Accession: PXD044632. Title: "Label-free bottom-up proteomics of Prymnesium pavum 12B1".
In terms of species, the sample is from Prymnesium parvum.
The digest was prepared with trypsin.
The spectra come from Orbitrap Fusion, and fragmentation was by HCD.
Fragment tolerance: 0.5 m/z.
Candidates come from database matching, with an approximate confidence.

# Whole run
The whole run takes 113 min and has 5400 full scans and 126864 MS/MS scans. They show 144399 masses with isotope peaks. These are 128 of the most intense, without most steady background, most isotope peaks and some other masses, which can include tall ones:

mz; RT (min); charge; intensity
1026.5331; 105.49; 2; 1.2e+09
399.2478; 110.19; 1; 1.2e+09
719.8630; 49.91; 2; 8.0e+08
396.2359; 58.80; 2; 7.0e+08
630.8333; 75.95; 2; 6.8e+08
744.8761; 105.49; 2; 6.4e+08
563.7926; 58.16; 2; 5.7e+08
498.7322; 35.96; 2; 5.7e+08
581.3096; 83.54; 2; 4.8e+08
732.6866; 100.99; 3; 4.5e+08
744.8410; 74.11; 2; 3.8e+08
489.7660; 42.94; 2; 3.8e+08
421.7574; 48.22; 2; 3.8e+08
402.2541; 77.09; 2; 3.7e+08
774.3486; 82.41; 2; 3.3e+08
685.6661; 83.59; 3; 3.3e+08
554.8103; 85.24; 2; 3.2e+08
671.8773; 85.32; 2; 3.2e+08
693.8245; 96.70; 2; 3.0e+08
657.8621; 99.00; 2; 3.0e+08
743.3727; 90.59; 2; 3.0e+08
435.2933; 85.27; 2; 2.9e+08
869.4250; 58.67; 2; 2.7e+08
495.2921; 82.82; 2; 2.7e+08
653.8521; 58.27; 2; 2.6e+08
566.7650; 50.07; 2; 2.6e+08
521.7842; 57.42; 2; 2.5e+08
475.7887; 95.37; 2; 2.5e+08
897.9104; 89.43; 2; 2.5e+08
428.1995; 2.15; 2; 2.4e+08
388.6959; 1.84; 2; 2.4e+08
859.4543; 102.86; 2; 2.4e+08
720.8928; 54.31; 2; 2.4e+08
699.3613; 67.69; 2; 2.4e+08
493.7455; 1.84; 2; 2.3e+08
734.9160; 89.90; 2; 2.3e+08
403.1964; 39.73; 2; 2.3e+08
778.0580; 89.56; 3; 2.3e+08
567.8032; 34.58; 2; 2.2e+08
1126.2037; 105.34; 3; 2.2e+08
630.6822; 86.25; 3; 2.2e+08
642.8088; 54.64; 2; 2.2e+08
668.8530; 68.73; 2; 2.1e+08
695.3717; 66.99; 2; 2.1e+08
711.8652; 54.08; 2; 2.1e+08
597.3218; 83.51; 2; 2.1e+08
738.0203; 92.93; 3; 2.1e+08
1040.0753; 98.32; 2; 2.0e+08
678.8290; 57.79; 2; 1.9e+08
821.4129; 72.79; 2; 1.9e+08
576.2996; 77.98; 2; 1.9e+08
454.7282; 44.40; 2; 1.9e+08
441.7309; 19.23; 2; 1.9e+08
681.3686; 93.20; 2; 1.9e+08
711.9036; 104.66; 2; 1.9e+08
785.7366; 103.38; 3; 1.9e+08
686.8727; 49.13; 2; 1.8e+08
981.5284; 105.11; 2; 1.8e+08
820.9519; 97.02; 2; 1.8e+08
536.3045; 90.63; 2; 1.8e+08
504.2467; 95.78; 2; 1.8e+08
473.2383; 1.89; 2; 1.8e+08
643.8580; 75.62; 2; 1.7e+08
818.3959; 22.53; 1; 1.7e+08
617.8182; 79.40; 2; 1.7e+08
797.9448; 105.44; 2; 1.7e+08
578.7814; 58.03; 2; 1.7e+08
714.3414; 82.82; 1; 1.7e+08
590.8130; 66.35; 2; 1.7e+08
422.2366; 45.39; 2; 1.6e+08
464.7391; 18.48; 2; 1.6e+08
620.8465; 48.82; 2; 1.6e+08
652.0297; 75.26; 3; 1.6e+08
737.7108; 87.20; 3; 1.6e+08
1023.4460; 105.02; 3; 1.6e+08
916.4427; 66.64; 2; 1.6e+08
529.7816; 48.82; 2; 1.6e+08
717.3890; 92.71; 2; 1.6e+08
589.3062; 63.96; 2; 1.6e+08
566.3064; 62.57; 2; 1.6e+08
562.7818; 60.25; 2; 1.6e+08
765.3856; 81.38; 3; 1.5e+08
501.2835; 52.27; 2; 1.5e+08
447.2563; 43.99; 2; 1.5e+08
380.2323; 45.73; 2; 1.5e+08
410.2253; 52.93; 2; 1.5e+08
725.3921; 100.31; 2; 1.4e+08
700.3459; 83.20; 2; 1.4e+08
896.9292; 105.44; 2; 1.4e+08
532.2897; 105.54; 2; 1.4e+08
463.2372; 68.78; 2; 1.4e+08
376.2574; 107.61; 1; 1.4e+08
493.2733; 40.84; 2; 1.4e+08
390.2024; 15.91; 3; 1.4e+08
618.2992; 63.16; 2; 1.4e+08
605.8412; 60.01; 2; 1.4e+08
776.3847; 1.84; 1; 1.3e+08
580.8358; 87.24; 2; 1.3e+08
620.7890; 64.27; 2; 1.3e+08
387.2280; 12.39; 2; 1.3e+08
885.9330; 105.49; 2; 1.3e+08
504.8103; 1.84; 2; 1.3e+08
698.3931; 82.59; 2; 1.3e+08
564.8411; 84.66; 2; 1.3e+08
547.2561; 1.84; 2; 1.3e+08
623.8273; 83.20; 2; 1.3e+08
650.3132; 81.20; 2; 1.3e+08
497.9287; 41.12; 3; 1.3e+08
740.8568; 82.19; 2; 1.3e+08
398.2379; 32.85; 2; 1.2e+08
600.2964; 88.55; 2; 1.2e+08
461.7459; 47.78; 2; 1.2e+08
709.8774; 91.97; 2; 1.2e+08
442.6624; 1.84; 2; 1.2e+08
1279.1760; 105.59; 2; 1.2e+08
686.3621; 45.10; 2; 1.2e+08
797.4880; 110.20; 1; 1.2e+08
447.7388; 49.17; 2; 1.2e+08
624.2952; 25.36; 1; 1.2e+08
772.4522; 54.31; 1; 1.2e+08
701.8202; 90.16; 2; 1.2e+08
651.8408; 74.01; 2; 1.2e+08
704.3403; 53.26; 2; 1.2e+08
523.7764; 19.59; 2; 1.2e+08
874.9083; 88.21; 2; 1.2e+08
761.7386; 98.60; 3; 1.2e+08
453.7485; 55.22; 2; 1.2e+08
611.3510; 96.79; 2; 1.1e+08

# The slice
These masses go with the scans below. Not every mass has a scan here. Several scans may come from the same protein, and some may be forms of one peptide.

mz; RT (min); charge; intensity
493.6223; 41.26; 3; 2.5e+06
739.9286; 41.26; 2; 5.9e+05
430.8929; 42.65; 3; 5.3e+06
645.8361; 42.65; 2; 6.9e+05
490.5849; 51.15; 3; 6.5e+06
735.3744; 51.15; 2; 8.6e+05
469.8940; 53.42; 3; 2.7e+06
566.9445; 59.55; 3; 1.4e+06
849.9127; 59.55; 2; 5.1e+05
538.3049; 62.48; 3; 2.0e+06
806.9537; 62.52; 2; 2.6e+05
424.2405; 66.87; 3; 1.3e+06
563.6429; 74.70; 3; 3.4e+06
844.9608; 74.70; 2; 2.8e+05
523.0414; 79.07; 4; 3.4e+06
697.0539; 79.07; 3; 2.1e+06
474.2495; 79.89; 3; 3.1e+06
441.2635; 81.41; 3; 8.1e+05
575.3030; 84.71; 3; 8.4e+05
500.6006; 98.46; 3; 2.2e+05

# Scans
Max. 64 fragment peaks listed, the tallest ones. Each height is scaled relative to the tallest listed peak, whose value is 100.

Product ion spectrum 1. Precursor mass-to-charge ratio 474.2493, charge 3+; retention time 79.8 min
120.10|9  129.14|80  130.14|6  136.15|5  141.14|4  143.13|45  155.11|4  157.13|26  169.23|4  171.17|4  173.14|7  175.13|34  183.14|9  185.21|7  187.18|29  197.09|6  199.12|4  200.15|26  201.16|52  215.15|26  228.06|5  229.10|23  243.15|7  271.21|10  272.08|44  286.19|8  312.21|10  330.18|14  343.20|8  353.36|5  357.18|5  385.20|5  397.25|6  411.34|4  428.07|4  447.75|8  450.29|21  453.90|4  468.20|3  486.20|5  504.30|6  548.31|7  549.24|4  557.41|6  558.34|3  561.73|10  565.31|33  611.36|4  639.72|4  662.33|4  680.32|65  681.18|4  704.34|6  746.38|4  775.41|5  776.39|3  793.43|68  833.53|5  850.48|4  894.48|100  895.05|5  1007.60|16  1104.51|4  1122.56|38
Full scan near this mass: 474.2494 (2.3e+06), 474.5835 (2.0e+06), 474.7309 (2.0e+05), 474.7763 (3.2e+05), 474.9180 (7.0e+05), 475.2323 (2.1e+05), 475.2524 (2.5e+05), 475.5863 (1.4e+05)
Fragment matches:
y1 175.13
y3 450.29
y4 565.31
y5 680.32
y6 793.43
y6^2 397.25
y7 894.48
y7^2 447.75
y8 1007.60
y8^2 504.30
y9 1122.56
y9^2 561.73
y10^2 611.36
b2 143.13
b3 200.15
b10^2 486.20
y1-H2O 157.13
y2-NH3 286.19
y4-NH3 548.31
y5-H2O 662.33
y6-H2O 775.41
a4 271.21
Imm-F 120.10
y4-NH3+i 549.24
y5+i 681.18
Proposed sequence: AAGVDLTLDDFKR [very high, 99%]
Protein: dihydroxy-acid dehydratase (AB1Y20_002316, A0AB34J8S5)

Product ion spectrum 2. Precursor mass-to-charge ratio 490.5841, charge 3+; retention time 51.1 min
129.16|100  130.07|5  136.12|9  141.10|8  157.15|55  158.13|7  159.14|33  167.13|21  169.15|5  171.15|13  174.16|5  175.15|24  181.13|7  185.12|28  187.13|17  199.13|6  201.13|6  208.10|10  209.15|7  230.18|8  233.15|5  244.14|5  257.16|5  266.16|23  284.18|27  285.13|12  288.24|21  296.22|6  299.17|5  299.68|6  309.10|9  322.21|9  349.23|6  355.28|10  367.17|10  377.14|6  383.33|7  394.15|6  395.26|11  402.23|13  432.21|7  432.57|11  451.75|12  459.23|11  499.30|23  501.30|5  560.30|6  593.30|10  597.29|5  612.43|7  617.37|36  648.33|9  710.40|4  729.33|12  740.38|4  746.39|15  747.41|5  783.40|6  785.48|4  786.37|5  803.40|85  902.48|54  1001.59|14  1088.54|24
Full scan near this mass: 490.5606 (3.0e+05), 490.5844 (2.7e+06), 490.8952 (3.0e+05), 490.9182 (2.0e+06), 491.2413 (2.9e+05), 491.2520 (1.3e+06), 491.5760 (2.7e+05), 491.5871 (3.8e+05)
Fragment matches:
y1 175.15
y2 322.21
y3 459.23
y3^2 230.18
y4 560.30
y5 617.37
y5^2 309.10
y6 746.39
y7 803.40
y7^2 402.23
y8 902.48
y8^2 451.75
y9 1001.59
y9^2 501.30
y10 1088.54
y11^2 593.30
b2 157.15
y6-NH3 729.33
y7-H2O 785.48
y7-NH3 786.37
a2 129.16
a3 257.16
b13^2 or y12-H2O^2 648.33
y6+i 747.41
Proposed sequence: GVQPSVVGEGTHFR [very high, 99%]
Protein: Prohibitin (AB1Y20_019084, A0AB34JQD1)

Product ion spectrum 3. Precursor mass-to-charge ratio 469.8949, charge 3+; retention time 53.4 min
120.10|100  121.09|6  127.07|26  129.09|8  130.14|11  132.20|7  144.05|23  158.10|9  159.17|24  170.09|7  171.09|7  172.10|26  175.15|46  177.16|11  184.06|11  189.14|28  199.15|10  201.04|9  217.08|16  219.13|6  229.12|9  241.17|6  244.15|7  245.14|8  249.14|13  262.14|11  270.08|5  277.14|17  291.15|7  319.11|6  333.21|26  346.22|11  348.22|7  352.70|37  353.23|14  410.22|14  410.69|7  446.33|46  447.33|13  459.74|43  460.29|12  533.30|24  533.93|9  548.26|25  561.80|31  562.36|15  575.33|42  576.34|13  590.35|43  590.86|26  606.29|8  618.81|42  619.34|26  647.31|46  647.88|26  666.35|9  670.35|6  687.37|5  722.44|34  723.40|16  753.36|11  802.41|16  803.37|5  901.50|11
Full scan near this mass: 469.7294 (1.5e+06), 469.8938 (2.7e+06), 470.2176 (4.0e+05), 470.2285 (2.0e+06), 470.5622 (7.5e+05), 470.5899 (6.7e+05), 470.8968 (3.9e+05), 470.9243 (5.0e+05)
Fragment matches:
y1 175.15
y4 548.26
y6^2 410.22
y7^2 459.74
y8^2 533.30
y9^2 561.80
y10^2 590.35
y11^2 618.81
y12^2 647.31
b3 172.10
b4 229.12
b9^2 352.70
y1-NH3 158.10
y5-NH3 687.37
y6-NH3 802.41
a3 144.05
Imm-F 120.10
y6-NH3+i 803.37
Proposed sequence: GGGGGGFVDRPFER [very high, 99%]
Protein: Uncharacterized protein (AB1Y20_008353, A0AB34IQU1)

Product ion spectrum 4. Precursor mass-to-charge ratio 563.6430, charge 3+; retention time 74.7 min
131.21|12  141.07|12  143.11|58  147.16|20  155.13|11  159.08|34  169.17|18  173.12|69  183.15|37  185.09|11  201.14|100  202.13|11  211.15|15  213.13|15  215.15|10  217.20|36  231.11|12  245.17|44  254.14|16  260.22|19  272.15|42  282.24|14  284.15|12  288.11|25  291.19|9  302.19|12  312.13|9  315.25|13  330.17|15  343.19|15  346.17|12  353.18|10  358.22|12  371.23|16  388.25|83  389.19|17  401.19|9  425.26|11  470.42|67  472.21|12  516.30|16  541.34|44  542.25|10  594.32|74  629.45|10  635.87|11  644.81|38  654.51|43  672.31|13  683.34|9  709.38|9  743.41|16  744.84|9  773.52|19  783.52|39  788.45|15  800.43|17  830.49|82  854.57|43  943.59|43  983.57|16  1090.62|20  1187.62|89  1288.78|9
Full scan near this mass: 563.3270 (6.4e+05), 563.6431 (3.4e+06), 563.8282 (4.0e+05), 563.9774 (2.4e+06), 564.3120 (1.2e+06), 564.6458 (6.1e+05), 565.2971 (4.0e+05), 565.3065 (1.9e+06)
Fragment matches:
y1 147.16
y3 291.19
y4 388.25
y5 516.30
y6 629.45
y7 743.41
y8 830.49
y9 943.59
y9^2 472.21
y10 1090.62
y11 1187.62
y11^2 594.32
y12 1288.78
y12^2 644.81
y13^2 709.38
y14^2 744.84
y15^2 788.45
b2 201.14
b3 272.15
b4 401.19
y4-NH3 371.23
y12-H2O^2 635.87
b2-H2O 183.15
b3-H2O 254.14
a2 173.12
y6^2 or y9^3 315.25
y4+i 389.19
Proposed sequence: ISAETPFISNLKPSGK [very high, 99%]
Protein: dihydroxy-acid dehydratase (AB1Y20_002316, A0AB34J8S5)

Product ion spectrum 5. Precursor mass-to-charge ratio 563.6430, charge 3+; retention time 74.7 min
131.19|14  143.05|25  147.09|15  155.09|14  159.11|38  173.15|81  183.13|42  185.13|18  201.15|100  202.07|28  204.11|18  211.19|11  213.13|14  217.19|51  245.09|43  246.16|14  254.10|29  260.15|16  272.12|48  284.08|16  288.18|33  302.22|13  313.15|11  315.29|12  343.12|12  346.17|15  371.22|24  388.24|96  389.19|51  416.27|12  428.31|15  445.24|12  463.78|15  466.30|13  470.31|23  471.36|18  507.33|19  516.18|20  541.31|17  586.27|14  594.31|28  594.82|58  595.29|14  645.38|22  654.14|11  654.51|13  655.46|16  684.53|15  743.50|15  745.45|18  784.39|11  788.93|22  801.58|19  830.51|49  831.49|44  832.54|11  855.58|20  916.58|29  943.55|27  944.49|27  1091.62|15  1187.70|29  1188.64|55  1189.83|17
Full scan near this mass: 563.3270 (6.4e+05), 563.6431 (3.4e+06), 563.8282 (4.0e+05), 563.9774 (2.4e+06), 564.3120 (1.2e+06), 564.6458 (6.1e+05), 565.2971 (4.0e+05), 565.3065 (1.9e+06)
The same precursor as scan 4 and at about the same time. Shared peaks include scan 4's b2, b3, y1, y4, y7, y8, y9 and y11.
Fragment matches:
y1 147.09
y2 204.11
y4 388.24
y7 743.50
y8 830.51
y9 943.55
y11 1187.70
y11^2 594.82
b2 201.15
b3 272.12
y4-NH3 371.22
b2-H2O 183.13
b3-H2O 254.10
a2 173.15
y6^2 or y9^3 315.29
Proposed sequence: ISAETPFISNLKPSGK [very high, 99%]
Protein: dihydroxy-acid dehydratase (AB1Y20_002316, A0AB34J8S5)

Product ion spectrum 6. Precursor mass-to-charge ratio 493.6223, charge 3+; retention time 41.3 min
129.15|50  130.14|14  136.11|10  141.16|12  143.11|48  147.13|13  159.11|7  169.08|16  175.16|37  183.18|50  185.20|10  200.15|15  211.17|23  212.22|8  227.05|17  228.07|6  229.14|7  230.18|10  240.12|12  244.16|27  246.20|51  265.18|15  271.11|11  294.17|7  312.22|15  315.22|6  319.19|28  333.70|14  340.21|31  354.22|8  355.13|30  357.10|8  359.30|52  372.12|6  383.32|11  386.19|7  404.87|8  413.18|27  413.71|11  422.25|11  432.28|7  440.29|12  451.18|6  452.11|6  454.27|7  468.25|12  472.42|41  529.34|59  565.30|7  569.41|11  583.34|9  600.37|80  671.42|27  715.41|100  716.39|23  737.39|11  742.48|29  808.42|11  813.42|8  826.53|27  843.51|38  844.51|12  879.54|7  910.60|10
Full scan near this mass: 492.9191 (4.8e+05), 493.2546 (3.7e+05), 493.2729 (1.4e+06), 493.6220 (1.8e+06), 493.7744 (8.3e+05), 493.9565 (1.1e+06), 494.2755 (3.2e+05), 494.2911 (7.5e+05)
Fragment matches:
y1 147.13
y3 319.19
y4 432.28
y5 529.34
y5^2 265.18
y6 600.37
y7 671.42
y8 742.48
y9 813.42
y10 910.60
b2 230.18
b5 569.41
b6^2 333.70
b7 737.39
b8 808.42
b8^2 404.87
b9 879.54
y1-H2O 129.15
y2-H2O 200.15
y6-NH3 583.34
b4-H2O 422.25
b4 or b9^2 440.29
Proposed sequence: TKPIEPAAAAPITAK [very high, 99%]
Protein: Uncharacterized protein (AB1Y20_008353, A0AB34IQU1)

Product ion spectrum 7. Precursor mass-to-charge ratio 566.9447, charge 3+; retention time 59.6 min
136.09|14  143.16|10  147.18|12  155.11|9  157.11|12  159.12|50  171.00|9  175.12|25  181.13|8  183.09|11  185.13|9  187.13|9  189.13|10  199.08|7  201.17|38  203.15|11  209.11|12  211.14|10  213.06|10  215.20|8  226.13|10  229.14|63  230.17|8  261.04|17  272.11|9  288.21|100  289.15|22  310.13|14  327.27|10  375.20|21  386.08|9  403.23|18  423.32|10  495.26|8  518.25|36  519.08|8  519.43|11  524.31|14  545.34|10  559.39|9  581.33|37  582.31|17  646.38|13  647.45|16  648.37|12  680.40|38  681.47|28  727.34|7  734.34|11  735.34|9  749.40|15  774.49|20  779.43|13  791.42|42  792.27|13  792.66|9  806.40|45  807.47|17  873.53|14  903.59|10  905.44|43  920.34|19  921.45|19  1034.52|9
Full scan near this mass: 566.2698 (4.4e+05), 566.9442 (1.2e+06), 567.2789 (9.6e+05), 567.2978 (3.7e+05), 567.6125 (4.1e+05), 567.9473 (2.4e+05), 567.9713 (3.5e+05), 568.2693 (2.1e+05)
Fragment matches:
y1 175.12
y2 288.21
y3 403.23
y4 518.25
y5 647.45
y6 734.34
y7 791.42
y8 920.34
y15^2 806.40
b2 159.12
b3 272.11
b6 581.33
b7 680.40
b8 779.43
y1-H2O 157.11
b11-H2O 1034.52
y4+i 519.08
b6+i 582.31
y7+i 792.27
Proposed sequence: SALTHAVVEGSEDDIR [very high, 99%]
Protein: Tim44-like domain-containing protein (AB1Y20_004912, A0AB34IYE8)

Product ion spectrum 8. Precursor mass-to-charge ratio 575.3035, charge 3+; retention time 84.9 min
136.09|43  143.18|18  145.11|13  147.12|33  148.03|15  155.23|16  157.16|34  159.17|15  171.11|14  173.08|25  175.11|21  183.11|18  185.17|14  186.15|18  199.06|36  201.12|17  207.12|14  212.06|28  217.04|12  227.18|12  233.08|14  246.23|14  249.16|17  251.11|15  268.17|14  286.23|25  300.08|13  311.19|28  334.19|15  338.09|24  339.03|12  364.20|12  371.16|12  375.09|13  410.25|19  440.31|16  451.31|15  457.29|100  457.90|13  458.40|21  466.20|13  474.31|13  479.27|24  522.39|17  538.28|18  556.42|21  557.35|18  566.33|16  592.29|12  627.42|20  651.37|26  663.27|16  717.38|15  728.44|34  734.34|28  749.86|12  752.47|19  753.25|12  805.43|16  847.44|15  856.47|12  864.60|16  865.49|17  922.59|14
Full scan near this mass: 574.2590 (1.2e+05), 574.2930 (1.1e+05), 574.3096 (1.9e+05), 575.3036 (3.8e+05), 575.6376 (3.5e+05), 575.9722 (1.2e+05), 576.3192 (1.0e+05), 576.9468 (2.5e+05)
Fragment matches:
y1 147.12
y2 246.23
y4 457.29
y5 556.42
y6 627.42
y7 728.44
b2 201.12
b3 338.09
b4 451.31
b5 522.39
b6 651.37
b7 752.47
b8 865.49
y4-NH3 440.31
b2-H2O 183.11
b7-H2O 734.34
b8-H2O 847.44
a2 173.08
Proposed sequence: AEHLAETLMTAVPNVK [very high, 99%]
Protein: Uncharacterized protein (AB1Y20_016116, A0AB34JZQ1)

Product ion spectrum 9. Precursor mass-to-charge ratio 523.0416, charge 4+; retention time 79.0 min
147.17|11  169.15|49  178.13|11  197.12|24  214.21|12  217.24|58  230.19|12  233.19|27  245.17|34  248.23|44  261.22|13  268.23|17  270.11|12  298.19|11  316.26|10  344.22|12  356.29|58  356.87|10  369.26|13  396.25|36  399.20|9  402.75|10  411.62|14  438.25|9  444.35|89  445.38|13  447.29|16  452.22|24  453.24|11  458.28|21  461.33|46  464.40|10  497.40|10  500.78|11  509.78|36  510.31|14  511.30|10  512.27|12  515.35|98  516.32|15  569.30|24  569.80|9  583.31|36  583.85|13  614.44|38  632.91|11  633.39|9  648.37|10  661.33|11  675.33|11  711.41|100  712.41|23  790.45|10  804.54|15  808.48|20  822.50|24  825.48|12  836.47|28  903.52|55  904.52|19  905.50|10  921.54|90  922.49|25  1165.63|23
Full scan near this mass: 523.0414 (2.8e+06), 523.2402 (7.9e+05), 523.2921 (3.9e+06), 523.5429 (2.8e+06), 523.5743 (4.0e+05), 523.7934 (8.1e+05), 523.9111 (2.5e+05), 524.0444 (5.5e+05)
Fragment matches:
y1 147.17
y2 248.23
y4 444.35
y5 515.35
y6 614.44
y7 711.41
y8 825.48
b2 261.22
b5 648.37
b7 822.50
b8^2 461.33
b9^2 509.78
b10 1165.63
b10^2 583.31
b11^2 632.91
y2-H2O 230.19
y5-H2O 497.40
y8-NH3 808.48
b7-H2O 804.54
b8-H2O 903.52
b9-H2O^2 500.78
a2 233.19
b3-H2O or y7^2 356.29
b8 or b17^2 921.54
y4+i 445.38
y5+i 516.32
y7+i 712.41
b8-H2O+i 904.52
Proposed sequence: IFLHHSSVPFVNPVAPVTK [very high, 99%]
Protein: Uncharacterized protein (AB1Y20_018236, A0AB34JP17)

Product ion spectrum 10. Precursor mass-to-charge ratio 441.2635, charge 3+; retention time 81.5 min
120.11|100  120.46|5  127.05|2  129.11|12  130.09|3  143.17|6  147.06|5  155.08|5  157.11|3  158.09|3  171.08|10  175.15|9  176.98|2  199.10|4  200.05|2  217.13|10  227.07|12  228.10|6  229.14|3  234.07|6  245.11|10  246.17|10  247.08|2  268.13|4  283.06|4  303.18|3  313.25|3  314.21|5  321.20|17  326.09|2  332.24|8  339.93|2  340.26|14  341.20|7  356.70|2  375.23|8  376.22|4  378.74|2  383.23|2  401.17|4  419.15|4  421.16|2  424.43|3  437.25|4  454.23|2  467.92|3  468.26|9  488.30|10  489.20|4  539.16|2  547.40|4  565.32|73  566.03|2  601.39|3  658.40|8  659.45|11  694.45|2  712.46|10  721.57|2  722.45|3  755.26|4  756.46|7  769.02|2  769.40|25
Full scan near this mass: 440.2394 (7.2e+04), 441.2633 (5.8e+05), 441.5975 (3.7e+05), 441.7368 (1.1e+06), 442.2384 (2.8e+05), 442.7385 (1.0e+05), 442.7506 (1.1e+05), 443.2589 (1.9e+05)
Fragment matches:
y1 175.15
y2 246.17
y3 375.23
y4 488.30
y4^2 245.11
y5 601.39
y6 658.40
b4 454.23
b7 721.57
y1-H2O 157.11
y1-NH3 158.09
b4-NH3 437.25
b11-H2O^2 565.32
y4+i 489.20
Proposed sequence: KVPELPGLLEAR [very high, 99%]
Protein: Intraflagellar transport protein 56 (AB1Y20_019017, A0AB34JSZ3)

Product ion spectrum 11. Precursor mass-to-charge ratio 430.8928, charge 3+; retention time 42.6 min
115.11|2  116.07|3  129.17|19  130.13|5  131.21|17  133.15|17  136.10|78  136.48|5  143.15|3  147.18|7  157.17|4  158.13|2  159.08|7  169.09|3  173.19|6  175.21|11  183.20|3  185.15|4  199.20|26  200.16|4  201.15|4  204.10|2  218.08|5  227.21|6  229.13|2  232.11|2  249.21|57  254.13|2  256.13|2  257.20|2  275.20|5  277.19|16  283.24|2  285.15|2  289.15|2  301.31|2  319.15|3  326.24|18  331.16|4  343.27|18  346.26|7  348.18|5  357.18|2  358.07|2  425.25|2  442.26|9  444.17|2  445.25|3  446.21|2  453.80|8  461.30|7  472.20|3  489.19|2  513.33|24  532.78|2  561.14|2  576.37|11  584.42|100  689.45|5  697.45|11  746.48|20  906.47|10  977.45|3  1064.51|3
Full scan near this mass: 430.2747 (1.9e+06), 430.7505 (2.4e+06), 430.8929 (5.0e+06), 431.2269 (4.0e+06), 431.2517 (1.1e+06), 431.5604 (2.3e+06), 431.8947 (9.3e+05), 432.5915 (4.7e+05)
Fragment matches:
y1 147.18
y2 275.20
y3 346.26
y4 461.30
y5 576.37
y6 689.45
y7 746.48
y7^3 249.21
y8 906.47
y8^2 453.80
y9 977.45
y9^2 489.19
y10 1064.51
y10^2 532.78
b2 227.21
y1-H2O 129.17
b6-H2O 584.42
b7-H2O 697.45
a2 199.20
Proposed sequence: LLSAC(cam)GLDDAKK [very high, 99%]
Protein: Uncharacterized protein (AB1Y20_018236, A0AB34JP17)

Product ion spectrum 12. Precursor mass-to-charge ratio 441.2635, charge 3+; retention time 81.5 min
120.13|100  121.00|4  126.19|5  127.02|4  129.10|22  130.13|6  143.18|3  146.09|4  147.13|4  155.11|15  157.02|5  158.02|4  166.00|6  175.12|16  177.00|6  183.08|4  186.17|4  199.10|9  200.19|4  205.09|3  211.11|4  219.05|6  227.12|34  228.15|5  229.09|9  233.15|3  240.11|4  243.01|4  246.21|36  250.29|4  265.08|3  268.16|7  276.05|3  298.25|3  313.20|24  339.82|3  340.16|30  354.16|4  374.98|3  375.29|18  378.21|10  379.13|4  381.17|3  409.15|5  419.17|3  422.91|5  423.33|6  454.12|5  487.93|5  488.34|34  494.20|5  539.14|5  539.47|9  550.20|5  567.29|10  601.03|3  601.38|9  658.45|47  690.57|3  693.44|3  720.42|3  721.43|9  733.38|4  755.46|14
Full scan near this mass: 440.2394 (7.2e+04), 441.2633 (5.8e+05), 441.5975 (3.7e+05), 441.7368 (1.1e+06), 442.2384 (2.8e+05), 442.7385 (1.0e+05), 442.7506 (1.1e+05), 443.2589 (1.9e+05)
The same precursor as scan 10 and at about the same time. Shared peaks include that scan's b7, y1, y2, y3, y4, y5 and y6.
Fragment matches:
y1 175.12
y2 246.21
y3 375.29
y4 488.34
y5 601.38
y6 658.45
y7 755.46
y7^2 378.21
b5 567.29
b7 721.43
y2-NH3 229.09
Proposed sequence: KVPELPGLLEAR [very high, 99%]
Protein: Intraflagellar transport protein 56 (AB1Y20_019017, A0AB34JSZ3)

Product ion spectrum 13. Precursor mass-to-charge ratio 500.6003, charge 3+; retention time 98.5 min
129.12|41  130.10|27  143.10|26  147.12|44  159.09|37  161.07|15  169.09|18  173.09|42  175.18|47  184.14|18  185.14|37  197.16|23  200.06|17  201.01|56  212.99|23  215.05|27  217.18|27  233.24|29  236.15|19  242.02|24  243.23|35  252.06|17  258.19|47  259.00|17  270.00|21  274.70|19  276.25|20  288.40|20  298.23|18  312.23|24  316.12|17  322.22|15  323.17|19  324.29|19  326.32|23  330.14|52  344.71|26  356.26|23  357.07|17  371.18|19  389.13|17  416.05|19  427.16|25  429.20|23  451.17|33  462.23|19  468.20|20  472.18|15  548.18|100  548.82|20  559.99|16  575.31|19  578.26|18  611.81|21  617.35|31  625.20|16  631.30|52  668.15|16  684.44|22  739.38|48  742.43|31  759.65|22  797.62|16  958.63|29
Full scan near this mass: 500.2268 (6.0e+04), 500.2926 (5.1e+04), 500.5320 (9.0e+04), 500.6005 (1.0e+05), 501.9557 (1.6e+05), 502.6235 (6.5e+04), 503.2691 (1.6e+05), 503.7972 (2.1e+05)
Fragment matches:
y1 147.12
y2 276.25
y3 389.13
y5 631.30
y7^2 416.05
y8^2 451.17
y9 958.63
b2 201.01
b3 330.14
b4 429.20
y1-H2O 129.12
a2 173.09
b8^2 or y3-H2O 371.18
Proposed sequence: AEEVLGAAQELLEK [very high, 99%]
Protein: Cytoplasmic dynein 2 heavy chain 1 (AB1Y20_007328, A0AB34IUW1)

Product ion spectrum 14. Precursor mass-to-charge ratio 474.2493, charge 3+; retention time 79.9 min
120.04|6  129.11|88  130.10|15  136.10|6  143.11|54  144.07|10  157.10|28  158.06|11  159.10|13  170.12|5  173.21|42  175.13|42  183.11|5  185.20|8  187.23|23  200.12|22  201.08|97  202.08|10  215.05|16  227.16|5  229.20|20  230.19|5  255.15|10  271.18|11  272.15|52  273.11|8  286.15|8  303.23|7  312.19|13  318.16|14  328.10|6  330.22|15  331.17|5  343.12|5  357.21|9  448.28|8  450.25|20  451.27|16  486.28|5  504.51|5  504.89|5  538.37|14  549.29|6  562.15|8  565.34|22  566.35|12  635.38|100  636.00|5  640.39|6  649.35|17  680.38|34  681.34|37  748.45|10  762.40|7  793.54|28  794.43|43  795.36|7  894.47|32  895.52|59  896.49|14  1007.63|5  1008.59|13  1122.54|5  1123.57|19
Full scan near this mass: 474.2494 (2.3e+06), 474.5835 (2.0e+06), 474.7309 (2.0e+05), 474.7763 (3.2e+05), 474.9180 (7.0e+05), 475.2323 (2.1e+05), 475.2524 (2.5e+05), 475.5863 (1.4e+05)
Same precursor as scan 1 and at about the same time. The peaks in common include scan 1's y3, y4, y5, y6, y7, y8, y8^2 and y9.
Fragment matches:
y1 175.13
y2 303.23
y3 450.25
y4 565.34
y5 680.38
y6 793.54
y7 894.47
y8 1007.63
y8^2 504.51
y9 1122.54
b2 143.11
b3 200.12
b10^2 486.28
y1-H2O 157.10
y2-NH3 286.15
b6-H2O^2 255.15
a4 271.18
Imm-F 120.04
Proposed sequence: AAGVDLTLDDFKR [very high, 99%]
Protein: dihydroxy-acid dehydratase (AB1Y20_002316, A0AB34J8S5)

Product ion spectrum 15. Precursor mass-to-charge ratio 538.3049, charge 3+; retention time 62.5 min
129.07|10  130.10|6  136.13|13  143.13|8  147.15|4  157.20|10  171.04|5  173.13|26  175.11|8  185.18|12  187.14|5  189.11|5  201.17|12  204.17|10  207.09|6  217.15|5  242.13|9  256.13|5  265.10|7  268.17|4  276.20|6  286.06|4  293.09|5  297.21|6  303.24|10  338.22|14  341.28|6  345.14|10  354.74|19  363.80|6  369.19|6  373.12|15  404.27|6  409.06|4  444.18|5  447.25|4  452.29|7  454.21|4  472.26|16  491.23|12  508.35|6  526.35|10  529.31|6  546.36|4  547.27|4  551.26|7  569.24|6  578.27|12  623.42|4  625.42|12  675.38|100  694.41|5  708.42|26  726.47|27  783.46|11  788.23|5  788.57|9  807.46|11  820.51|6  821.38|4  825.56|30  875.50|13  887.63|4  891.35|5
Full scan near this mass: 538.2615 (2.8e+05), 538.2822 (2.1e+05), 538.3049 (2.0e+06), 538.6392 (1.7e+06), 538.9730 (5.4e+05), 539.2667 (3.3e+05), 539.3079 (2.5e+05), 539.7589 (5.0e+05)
Fragment matches:
y1 147.15
y2 204.17
y3 303.24
y5 491.23
y6 578.27
y7 675.38
y7^2 338.22
y8 788.57
y9 887.63
b5 526.35
b6 625.42
b7 726.47
b7^2 363.80
b8 825.56
y2-NH3 187.14
b5-H2O 508.35
b7-H2O 708.42
b2^2 or y1-H2O 129.07
Proposed sequence: KQPATVTVIPSGMVGK [very high, 99%]
Protein: Uncharacterized protein (AB1Y20_018236, A0AB34JP17)

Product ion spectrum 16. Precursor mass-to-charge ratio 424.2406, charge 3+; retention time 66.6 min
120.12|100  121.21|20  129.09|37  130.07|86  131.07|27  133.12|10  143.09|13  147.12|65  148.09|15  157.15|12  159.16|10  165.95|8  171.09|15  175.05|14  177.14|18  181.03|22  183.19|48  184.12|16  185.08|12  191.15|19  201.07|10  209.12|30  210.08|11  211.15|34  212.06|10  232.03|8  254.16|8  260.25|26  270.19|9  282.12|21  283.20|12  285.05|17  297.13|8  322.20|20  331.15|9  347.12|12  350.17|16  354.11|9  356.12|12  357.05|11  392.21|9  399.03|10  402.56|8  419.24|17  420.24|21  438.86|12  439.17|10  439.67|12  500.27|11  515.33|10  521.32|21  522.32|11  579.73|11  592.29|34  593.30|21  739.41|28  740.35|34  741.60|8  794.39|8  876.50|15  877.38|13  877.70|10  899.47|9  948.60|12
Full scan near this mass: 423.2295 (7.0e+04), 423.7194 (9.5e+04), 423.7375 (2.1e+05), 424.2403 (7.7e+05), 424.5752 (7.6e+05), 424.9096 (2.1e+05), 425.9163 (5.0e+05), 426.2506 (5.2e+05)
Fragment matches:
y1 147.12
y2 260.25
y3 347.12
y5 521.32
y6 592.29
y6^2 297.13
y7 739.41
y8 876.50
y8^2 438.86
b2 211.15
b8^2 419.24
y1-H2O 129.09
y1-NH3 130.07
b6-H2O^2 331.15
a2 183.19
Imm-F 120.12
Proposed sequence: LPLAHFASSSLK [very high, 99%]
Protein: EF-hand domain-containing protein (AB1Y20_005069, A0AB34J298)

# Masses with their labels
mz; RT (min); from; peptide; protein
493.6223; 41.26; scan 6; TKPIEPAAAAPITAK; Uncharacterized protein (A0AB34IQU1)
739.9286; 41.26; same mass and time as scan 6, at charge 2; TKPIEPAAAAPITAK; Uncharacterized protein (A0AB34IQU1)
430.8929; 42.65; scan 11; LLSAC(cam)GLDDAKK; Uncharacterized protein (A0AB34JP17)
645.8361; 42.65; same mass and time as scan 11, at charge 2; LLSAC(cam)GLDDAKK; Uncharacterized protein (A0AB34JP17)
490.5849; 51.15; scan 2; GVQPSVVGEGTHFR; Prohibitin (A0AB34JQD1)
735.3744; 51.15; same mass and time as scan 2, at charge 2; GVQPSVVGEGTHFR; Prohibitin (A0AB34JQD1)
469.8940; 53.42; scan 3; GGGGGGFVDRPFER; Uncharacterized protein (A0AB34IQU1)
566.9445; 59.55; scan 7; SALTHAVVEGSEDDIR; Tim44-like domain-containing protein (A0AB34IYE8)
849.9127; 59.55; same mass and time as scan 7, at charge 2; SALTHAVVEGSEDDIR; Tim44-like domain-containing protein (A0AB34IYE8)
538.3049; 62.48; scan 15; KQPATVTVIPSGMVGK; Uncharacterized protein (A0AB34JP17)
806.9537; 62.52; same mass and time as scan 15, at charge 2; KQPATVTVIPSGMVGK; Uncharacterized protein (A0AB34JP17)
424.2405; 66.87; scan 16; LPLAHFASSSLK; EF-hand domain-containing protein (A0AB34J298)
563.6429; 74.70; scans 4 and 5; ISAETPFISNLKPSGK; dihydroxy-acid dehydratase (A0AB34J8S5)
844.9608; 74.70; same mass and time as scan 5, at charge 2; ISAETPFISNLKPSGK; dihydroxy-acid dehydratase (A0AB34J8S5)
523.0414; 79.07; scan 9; IFLHHSSVPFVNPVAPVTK; Uncharacterized protein (A0AB34JP17)
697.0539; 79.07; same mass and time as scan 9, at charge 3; IFLHHSSVPFVNPVAPVTK; Uncharacterized protein (A0AB34JP17)
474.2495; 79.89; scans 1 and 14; AAGVDLTLDDFKR; dihydroxy-acid dehydratase (A0AB34J8S5)
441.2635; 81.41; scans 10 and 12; KVPELPGLLEAR; Intraflagellar transport protein 56 (A0AB34JSZ3)
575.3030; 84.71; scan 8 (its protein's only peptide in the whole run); AEHLAETLMTAVPNVK; Uncharacterized protein (A0AB34JZQ1) (rests on one peptide)
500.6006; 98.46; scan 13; AEEVLGAAQELLEK; Cytoplasmic dynein 2 heavy chain 1 (A0AB34IUW1)

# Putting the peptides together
- Scans 1, 4, 5 and 14: 2 peptides of dihydroxy-acid dehydratase (AB1Y20_002316, A0AB34J8S5). These scans cover residues 351-379 of its 625 residues.
- Scans 3 and 6: 2 peptides of Uncharacterized protein (AB1Y20_008353, A0AB34IQU1). These scans cover residues 199-212 and 282-296 of its 331 residues.
- Scans 9, 11 and 15: 3 peptides of Uncharacterized protein (AB1Y20_018236, A0AB34JP17). These scans cover residues 43-58, 75-86 and 269-287 of its 454 residues.